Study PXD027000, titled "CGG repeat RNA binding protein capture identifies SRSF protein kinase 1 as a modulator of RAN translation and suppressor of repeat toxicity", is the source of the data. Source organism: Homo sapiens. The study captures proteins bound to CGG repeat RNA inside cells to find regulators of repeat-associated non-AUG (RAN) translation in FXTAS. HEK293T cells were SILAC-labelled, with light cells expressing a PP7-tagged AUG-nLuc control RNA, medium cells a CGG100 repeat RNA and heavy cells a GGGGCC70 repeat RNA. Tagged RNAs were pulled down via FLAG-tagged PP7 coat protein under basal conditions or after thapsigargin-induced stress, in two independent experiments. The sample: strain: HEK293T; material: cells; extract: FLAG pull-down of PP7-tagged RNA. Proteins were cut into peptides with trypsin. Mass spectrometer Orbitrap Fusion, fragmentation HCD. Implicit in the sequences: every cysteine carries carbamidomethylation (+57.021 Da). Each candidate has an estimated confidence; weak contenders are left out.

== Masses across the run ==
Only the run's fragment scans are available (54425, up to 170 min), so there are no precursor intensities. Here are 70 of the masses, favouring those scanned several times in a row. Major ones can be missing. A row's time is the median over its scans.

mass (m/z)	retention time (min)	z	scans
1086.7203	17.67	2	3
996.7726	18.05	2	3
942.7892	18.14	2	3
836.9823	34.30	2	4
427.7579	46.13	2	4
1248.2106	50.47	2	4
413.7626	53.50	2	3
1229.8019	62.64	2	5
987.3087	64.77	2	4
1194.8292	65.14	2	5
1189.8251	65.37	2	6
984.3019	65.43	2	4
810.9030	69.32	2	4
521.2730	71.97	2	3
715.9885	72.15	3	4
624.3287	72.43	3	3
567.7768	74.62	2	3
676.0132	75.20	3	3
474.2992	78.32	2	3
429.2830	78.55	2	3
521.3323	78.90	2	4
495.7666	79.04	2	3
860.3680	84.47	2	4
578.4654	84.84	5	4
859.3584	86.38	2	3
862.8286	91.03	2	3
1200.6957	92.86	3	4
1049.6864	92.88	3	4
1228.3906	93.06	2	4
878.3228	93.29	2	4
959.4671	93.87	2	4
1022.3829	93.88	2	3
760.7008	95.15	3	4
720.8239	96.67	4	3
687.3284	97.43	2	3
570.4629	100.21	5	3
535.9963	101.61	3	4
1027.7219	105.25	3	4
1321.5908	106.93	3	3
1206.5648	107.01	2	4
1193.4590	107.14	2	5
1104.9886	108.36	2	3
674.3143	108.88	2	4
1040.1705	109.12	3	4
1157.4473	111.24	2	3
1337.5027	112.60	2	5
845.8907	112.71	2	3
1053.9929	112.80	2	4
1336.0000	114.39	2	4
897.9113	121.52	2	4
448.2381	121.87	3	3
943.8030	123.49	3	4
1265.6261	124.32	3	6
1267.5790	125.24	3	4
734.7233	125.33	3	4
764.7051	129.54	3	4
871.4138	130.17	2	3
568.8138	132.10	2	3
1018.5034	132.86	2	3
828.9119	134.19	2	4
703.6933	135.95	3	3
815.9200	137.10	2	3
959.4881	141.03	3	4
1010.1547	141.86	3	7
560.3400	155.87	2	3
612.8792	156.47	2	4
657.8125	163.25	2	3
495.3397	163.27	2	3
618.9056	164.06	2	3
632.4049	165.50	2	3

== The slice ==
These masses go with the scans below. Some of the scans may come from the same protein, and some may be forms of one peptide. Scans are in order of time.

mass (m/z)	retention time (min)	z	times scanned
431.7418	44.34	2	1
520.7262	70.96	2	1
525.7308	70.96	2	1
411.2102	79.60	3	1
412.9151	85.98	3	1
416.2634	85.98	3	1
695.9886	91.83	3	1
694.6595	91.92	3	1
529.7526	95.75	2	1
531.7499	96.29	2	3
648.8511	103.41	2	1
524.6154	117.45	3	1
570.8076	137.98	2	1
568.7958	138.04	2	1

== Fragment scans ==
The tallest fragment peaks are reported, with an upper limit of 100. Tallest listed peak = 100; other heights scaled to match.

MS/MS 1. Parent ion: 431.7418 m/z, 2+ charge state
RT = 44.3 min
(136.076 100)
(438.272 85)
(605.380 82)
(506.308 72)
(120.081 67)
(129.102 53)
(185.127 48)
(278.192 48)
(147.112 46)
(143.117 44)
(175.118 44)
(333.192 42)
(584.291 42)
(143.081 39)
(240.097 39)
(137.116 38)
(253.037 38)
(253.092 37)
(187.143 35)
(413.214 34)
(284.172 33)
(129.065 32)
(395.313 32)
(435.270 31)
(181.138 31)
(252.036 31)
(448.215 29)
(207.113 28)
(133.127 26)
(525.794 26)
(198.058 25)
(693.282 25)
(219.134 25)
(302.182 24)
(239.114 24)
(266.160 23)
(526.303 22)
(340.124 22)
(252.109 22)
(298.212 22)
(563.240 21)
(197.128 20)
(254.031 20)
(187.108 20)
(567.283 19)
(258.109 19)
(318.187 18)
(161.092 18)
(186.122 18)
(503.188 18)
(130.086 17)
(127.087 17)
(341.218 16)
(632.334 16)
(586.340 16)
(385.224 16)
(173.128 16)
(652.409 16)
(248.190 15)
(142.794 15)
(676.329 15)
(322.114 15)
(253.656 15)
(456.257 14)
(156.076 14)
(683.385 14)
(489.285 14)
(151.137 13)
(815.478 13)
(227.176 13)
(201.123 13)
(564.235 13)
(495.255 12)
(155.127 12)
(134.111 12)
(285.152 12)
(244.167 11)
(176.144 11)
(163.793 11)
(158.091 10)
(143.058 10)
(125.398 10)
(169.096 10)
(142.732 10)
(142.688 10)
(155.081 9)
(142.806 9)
Best match: EQVAHIR(+10)
Reliability: 98%
Ions assigned:
y1+	185.13
y2+	298.21
y3+	435.27
y4+	506.31
y4++	253.66
y5+	605.38
b2+	258.11
y4-NH3+	489.29
b2-H2O+	240.10

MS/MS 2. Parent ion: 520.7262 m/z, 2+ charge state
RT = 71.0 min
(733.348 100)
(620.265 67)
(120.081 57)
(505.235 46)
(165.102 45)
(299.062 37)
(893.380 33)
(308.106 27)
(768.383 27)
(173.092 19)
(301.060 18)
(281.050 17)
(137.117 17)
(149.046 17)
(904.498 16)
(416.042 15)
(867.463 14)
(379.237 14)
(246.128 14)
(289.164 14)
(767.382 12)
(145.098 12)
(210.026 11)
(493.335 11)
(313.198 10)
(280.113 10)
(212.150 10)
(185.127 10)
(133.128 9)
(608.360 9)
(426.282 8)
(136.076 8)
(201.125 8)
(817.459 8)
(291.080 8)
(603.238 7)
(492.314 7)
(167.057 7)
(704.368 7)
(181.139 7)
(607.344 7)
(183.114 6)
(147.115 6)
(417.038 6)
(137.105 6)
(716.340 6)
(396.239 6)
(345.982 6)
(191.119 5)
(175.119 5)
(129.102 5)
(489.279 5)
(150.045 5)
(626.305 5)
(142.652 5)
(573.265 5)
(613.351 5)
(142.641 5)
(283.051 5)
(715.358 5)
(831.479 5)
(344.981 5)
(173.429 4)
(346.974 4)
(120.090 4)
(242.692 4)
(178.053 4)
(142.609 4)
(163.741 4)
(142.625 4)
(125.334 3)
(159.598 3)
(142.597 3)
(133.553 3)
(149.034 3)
Best match: FCIDSENR
Reliability: 99%
Ions assigned:
y1+	175.12
y2+	289.16
y4+	505.24
y5+	620.27
y6+	733.35
y7+	893.38
b2+	308.11
y5-NH3+	603.24
a2+	280.11
imm F	120.08

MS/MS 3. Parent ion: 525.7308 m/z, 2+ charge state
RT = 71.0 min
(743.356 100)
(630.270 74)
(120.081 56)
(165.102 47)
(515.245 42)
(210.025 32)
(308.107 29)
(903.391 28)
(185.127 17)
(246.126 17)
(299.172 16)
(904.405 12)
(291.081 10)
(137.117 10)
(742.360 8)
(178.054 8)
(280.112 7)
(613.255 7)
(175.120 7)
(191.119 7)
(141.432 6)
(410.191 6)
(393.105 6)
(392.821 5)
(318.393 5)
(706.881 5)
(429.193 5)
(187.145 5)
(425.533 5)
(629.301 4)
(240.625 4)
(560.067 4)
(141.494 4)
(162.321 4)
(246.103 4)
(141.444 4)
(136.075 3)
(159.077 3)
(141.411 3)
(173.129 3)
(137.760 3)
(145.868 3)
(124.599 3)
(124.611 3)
Against scan 2, this peptide measures about 10.01 Da heavier. Recurring here: that scan's b2+. Shifted by that mass: that scan's y1+ to 185.13, y2+ to 299.17, y4+ to 515.25, y5+ to 630.27, y6+ to 743.36.
Best match: FCIDSENR(+10)
Reliability: 99%
Ions assigned:
y1+	185.13
y2+	299.17
y4+	515.25
y5+	630.27
y6+	743.36
y7+	903.39
b2+	308.11
a2+	280.11
imm F	120.08

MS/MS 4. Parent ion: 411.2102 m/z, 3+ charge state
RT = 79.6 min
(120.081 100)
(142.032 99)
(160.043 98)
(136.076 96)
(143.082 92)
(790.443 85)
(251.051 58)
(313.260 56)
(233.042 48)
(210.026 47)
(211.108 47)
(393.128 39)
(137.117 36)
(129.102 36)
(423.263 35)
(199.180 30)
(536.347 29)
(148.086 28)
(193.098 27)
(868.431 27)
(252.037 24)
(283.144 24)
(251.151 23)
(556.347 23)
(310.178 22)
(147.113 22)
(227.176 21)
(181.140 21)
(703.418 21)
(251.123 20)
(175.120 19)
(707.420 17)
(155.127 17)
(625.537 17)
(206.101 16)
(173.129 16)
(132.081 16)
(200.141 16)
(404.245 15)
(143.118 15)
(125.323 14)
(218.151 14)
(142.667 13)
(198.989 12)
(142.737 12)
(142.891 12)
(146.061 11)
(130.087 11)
Best match: MFYSFQDK(+4)R(+6)
Reliability: 99%
Ions assigned:
y1+	181.14
y2+	313.26
y4+	556.35
y5+	703.42
y6+	790.44
a2+	251.12
imm F	120.08
imm Y	136.08

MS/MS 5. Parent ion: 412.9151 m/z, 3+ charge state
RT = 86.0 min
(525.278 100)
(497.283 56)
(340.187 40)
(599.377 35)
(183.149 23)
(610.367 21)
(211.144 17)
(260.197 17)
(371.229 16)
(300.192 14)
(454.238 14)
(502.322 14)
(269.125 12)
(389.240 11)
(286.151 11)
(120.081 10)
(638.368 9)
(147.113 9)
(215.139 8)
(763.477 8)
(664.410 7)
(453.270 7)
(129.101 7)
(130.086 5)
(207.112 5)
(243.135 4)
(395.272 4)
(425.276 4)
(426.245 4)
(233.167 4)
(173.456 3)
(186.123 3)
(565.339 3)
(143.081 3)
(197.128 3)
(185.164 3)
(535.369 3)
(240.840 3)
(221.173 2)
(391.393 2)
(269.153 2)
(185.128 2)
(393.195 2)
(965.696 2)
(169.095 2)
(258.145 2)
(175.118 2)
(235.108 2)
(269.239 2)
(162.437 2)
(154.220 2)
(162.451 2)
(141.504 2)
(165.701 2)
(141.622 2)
Best match: ERPAAIPIEIK
Reliability: 99%
Ions assigned:
y1+	147.11
y2+	260.20
y3+	389.24
y4+	502.32
y5+	599.38
y5++	300.19
b2+	286.15
b4+	454.24
b5+	525.28
b6+	638.37
y1-H2O+	129.10
y1-NH3+	130.09
y3-H2O+	371.23
b2-NH3+	269.13
a4+	426.25
a5+	497.28
a6+	610.37
internal AA	143.08
internal PA	169.10
internal IP-CO	183.15
internal AI	185.13
internal IP	211.14
internal IE-CO	215.14
internal IE	243.14
internal PIE	340.19
internal IPIE	453.27

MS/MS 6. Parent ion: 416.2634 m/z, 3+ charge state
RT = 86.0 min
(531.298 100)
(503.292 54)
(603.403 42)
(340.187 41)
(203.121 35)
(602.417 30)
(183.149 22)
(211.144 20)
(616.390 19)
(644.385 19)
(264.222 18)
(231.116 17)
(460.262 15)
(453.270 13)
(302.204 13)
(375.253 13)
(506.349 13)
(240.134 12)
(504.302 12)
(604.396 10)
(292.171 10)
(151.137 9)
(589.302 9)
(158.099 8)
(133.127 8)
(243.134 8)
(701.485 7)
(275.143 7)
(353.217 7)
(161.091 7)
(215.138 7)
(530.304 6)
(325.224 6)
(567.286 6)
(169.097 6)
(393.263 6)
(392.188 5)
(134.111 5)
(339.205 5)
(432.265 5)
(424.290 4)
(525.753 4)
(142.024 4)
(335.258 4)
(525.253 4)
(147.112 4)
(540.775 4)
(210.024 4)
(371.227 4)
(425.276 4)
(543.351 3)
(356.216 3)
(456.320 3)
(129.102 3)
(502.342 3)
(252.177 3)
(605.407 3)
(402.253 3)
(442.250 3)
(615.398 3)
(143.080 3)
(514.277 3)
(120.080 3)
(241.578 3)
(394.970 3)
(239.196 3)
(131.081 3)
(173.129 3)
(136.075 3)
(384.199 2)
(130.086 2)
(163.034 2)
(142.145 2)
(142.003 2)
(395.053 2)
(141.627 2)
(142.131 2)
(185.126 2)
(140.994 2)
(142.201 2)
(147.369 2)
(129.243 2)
Best match: ER(+6)PAAIPIEIK(+4)
Reliability: 99%
Ions assigned:
y1+	151.14
y2+	264.22
y3+	393.26
y4+	506.35
y5+	603.40
y5++	302.20
b2+	292.17
b4+	460.26
b5+	531.30
b6+	644.39
y1-H2O+	133.13
y1-NH3+	134.11
y3-H2O+	375.25
b2-NH3+	275.14
b4-H2O+	442.25
b5-NH3+	514.28
a4+	432.27
a6+	616.39
internal PAA	240.13
internal PIE	340.19
internal PAAI	353.22
internal IEI	356.22
internal R(+6)PAA	402.25
internal IPIE	453.27

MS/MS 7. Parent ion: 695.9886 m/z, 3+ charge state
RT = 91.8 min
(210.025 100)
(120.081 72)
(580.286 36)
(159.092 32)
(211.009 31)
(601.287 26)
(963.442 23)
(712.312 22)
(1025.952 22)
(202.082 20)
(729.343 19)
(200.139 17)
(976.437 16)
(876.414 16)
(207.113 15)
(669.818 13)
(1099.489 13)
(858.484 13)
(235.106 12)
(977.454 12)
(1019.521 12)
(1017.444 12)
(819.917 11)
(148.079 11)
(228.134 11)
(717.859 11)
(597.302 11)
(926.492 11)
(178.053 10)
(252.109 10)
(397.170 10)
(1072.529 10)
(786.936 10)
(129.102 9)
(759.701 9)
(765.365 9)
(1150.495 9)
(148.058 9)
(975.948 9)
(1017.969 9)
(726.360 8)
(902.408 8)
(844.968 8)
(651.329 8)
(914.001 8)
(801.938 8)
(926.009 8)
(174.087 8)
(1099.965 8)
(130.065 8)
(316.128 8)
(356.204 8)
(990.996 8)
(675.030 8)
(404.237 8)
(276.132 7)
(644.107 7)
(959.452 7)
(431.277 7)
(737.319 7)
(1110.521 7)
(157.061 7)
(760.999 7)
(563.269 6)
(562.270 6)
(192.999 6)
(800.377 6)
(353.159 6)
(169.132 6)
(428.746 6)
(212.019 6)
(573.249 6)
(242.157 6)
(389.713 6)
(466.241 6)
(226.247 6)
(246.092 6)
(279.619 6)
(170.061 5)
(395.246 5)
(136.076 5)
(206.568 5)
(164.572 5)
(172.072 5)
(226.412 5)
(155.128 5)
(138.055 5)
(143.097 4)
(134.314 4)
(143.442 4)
Best match: NLTHNPPSDFSFQNMNSK(+8)
Reliability: 99%
Ions assigned:
y1+	155.13
y2+	242.16
y3+	356.20
y5+	601.29
y6+	729.34
y7+	876.41
y8+	963.44
y9+	1110.52
b2+	228.13
b4+	466.24
b5+	580.29
b9+	976.44
b10++	562.27
b14++	800.38
y6-NH3+	712.31
y17-H2O++	977.45
a2+	200.14
internal THN	353.16
internal PPSD	397.17
imm F	120.08

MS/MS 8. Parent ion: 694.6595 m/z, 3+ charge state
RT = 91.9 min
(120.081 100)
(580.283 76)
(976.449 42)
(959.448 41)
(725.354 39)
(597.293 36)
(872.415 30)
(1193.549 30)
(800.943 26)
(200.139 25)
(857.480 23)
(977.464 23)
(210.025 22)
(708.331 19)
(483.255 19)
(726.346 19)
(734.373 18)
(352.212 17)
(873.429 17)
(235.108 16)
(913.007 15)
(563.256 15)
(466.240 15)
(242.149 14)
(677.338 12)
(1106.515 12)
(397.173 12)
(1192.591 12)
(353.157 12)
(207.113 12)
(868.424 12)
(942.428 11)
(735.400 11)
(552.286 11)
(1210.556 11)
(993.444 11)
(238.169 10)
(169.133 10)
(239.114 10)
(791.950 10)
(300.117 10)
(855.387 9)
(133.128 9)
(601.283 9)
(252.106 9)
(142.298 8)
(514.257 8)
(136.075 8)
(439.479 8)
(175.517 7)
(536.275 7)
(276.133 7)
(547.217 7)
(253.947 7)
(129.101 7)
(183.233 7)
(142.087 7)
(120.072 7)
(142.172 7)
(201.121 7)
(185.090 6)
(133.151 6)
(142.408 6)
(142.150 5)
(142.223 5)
Relative to scan 7, the neutral mass is about 3.99 Da lighter. The peaks in common include scan 7's b4+, b5+ and b9+. Shifted by that mass: that scan's y2+ to 238.17, y3+ to 352.21, y5+ to 597.29, y6+ to 725.35, y7+ to 872.42.
Best match: NLTHNPPSDFSFQNMNSK(+4)
Reliability: 99%
Ions assigned:
y2+	238.17
y3+	352.21
y4+	483.26
y5+	597.29
y6+	725.35
y7+	872.42
y8+	959.45
y9+	1106.52
b4+	466.24
b5+	580.28
b6+	677.34
b9+	976.45
b11+	1210.56
y1-H2O+	133.13
y6-NH3+	708.33
y7-NH3+	855.39
y8-NH3+	942.43
b5-NH3+	563.26
a2+	200.14
a5+	552.29
internal PS	185.09
internal FS-CO	207.11
internal FS	235.11
internal TH	239.11
internal FQ	276.13
internal PSD	300.12
internal THN	353.16
internal PPSD	397.17
imm F	120.08

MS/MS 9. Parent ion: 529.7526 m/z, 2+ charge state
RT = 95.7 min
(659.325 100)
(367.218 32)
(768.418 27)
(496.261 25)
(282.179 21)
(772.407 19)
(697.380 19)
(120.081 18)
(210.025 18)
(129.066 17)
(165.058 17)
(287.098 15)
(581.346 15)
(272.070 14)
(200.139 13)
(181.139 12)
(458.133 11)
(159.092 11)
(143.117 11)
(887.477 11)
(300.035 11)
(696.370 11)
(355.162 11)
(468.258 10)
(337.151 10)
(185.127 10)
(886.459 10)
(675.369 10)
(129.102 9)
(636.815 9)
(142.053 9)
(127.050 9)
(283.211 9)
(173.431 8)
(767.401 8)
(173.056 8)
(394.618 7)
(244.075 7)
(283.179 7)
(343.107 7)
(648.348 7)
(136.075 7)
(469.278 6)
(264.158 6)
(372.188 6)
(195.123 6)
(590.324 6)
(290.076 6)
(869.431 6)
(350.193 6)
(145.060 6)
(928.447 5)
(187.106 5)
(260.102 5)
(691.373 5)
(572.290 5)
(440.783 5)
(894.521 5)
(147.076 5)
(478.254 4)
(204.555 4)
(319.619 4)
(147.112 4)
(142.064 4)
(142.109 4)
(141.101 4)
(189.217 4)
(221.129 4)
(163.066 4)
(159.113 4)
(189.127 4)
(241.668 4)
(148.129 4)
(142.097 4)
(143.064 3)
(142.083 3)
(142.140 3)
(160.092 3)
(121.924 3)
Best match: GDNIYEWR(+6)
Reliability: 99%
Ions assigned:
y1+	181.14
y2+	367.22
y3+	496.26
y4+	659.33
y5+	772.41
y6+	886.46
b2+	173.06
b3+	287.10
y2-NH3+	350.19
y3-H2O+	478.25
y6-NH3+	869.43
a2+	145.06
imm Y	136.08
imm W	159.09

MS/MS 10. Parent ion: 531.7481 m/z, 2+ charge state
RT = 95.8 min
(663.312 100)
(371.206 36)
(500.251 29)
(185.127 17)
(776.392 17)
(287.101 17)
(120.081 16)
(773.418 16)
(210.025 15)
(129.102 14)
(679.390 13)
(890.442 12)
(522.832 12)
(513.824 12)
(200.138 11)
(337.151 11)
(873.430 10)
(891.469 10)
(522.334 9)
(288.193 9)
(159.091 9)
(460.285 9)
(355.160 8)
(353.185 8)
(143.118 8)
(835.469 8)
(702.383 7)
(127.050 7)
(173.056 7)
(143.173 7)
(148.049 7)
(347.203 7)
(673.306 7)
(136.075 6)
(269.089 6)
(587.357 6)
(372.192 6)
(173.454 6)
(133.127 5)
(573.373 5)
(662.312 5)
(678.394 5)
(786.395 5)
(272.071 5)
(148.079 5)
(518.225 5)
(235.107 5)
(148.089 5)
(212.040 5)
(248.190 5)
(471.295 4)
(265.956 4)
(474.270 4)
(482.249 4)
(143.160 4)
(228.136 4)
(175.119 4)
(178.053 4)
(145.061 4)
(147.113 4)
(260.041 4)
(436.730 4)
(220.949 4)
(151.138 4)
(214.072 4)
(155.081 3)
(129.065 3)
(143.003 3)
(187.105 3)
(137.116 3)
Against scan 9, this peptide measures about 3.99 Da heavier. Shared peaks include scan 9's b2+ and b3+. Shifted by that mass: scan 9's y1+ to 185.13, y2+ to 371.21, y3+ to 500.25, y4+ to 663.31, y5+ to 776.39.
Best match: GDNIYEWR(+10)
Reliability: 99%
Ions assigned:
y1+	185.13
y2+	371.21
y3+	500.25
y4+	663.31
y5+	776.39
y6+	890.44
b2+	173.06
b3+	287.10
b3-H2O+	269.09
a2+	145.06
internal NI-CO	200.14
internal NI	228.14
imm Y	136.08
imm W	159.09

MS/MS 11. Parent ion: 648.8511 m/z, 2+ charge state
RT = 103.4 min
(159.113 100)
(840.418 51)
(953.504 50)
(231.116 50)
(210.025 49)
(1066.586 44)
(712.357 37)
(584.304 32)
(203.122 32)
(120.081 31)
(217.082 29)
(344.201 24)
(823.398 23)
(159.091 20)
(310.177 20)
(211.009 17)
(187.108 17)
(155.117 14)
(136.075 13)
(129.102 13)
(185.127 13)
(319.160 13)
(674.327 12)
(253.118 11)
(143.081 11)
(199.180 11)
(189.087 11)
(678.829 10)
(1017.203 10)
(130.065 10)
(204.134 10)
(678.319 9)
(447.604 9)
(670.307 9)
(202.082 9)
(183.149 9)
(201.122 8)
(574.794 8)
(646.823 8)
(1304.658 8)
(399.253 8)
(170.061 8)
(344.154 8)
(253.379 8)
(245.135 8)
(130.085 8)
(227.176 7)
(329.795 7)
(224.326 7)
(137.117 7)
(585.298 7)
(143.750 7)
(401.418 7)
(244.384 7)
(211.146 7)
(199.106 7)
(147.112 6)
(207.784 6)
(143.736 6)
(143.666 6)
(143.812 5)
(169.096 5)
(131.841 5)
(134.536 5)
Best match: VMLLQQGLNDR(+10)
Reliability: 99%
Ions assigned:
y1+	185.13
y5+	584.30
y6+	712.36
y7+	840.42
y8+	953.50
y9+	1066.59
b2+	231.12
b3+	344.20
y7-NH3+	823.40
a2+	203.12

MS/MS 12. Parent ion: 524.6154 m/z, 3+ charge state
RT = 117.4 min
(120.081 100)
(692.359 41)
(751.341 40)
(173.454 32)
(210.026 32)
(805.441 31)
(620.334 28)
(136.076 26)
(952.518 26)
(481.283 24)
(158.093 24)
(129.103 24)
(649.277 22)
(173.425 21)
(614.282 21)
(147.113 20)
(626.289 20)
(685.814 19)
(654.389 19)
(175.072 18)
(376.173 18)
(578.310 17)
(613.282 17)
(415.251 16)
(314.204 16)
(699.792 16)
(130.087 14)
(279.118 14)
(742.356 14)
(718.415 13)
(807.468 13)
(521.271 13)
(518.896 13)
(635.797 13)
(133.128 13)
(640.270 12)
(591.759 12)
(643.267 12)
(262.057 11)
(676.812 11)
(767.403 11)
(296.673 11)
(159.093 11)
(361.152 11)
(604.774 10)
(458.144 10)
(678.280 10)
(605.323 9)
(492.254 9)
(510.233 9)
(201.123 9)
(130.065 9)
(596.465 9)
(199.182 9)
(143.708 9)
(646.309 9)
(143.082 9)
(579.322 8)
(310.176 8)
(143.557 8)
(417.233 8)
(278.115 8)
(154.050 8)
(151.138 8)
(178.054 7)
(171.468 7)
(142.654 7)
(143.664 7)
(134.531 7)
Best match: SK(+4)DWVFLNYTYK(+4)
Reliability: 99%
Ions assigned:
y1+	151.14
y2+	314.20
y3+	415.25
y4+	578.31
y5+	692.36
y6+	805.44
y7+	952.52
b4+	521.27
b5+	620.33
b6+	767.40
y1-H2O+	133.13
b3-H2O++	159.09
imm F	120.08
imm Y	136.08

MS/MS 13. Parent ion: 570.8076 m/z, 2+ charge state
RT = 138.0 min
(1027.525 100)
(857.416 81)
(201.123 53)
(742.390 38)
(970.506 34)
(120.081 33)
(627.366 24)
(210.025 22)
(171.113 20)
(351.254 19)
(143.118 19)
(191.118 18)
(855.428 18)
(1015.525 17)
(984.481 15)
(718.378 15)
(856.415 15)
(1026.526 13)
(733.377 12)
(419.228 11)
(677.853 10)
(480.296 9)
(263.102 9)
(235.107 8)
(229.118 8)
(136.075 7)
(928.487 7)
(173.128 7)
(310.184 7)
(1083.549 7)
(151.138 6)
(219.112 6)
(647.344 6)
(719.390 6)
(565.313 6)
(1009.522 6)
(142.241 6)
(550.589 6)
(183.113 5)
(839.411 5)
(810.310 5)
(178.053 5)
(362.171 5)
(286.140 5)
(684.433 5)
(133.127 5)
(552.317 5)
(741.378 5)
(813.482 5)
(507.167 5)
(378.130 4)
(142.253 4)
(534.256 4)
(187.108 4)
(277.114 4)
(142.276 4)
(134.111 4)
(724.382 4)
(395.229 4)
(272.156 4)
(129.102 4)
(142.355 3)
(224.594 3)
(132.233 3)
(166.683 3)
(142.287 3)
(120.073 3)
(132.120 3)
Best match: LGLDDFESLK(+4)
Reliability: 99%
Ions assigned:
y1+	151.14
y3+	351.25
y4+	480.30
y5+	627.37
y6+	742.39
y7+	857.42
y8+	970.51
y9+	1027.53
b2+	171.11
y1-H2O+	133.13
y1-NH3+	134.11
y6-H2O+	724.38
y7-H2O+	839.41
y9-H2O+	1009.52
a2+	143.12
internal SL-CO	173.13
internal SL-H2O	183.11
internal SL	201.12
internal LD	229.12
internal DF-CO	235.11
internal DF	263.10
internal GLD	286.14
internal DDF	378.13
imm F	120.08

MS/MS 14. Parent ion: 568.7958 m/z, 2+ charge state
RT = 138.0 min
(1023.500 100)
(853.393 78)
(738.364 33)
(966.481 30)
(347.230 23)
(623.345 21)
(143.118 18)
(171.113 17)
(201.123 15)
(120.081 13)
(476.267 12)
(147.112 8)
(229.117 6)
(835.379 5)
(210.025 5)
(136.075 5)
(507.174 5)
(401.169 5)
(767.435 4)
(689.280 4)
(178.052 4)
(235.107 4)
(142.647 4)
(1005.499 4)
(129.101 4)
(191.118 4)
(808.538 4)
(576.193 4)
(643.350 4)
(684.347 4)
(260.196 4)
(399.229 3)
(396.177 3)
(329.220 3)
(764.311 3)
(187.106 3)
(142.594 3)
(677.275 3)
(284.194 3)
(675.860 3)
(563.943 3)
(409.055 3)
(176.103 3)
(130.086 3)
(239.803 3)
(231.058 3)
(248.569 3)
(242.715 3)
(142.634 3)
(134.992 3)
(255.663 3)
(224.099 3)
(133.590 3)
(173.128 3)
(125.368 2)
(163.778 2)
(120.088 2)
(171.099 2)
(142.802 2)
Relative to scan 13, this peptide measures about 4.02 Da lighter. Shared peaks include scan 13's b2+. Moved by the same mass: that scan's y1+ to 147.11, y3+ to 347.23, y4+ to 476.27, y5+ to 623.35, y6+ to 738.36.
Best match: LGLDDFESLK
Reliability: 99%
Ions assigned:
y1+	147.11
y2+	260.20
y3+	347.23
y4+	476.27
y5+	623.35
y6+	738.36
y7+	853.39
y8+	966.48
y9+	1023.50
b2+	171.11
b3+	284.19
b4+	399.23
y1-H2O+	129.10
y1-NH3+	130.09
y3-H2O+	329.22
y7-H2O+	835.38
y9-H2O+	1005.50
a2+	143.12
internal SL-CO	173.13
internal SL	201.12
internal LD	229.12
internal GLDD	401.17
internal DDFE	507.17
imm F	120.08

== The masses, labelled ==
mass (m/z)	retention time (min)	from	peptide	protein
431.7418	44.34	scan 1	EQVAHIR(+10)	STK38L
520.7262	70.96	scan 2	FCIDSENR	STK38L
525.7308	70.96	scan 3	FCIDSENR(+10)	STK38L
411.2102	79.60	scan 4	MFYSFQDK(+4)R(+6)	STK38L
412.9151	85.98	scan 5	ERPAAIPIEIK	STK38L
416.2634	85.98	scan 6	ER(+6)PAAIPIEIK(+4)	STK38L
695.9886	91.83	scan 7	NLTHNPPSDFSFQNMNSK(+8)	STK38L
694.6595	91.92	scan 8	NLTHNPPSDFSFQNMNSK(+4)	STK38L
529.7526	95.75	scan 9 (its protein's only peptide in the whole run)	GDNIYEWR(+6)	UBE2E1 (or a close relative) (rests on one peptide)
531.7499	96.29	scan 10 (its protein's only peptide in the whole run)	GDNIYEWR(+10)	UBE2E1 (or a close relative) (rests on one peptide)
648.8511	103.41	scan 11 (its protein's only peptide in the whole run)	VMLLQQGLNDR(+10)	NCAPG (rests on one peptide)
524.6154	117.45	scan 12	SK(+4)DWVFLNYTYK(+4)	STK38L
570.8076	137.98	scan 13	LGLDDFESLK(+4)	STK38L
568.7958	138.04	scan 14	LGLDDFESLK	STK38L

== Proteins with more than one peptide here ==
- Scans 1, 2, 3, 4, 5, 6, 7, 8, 12, 13 and 14: 7 peptides of Serine/threonine-protein kinase 38-like (STK38L, Q9Y2H1). These scans cover residues 85-94, 130-136, 153-161, 249-266, 361-368, 393-403 and 433-444 of its 464 residues.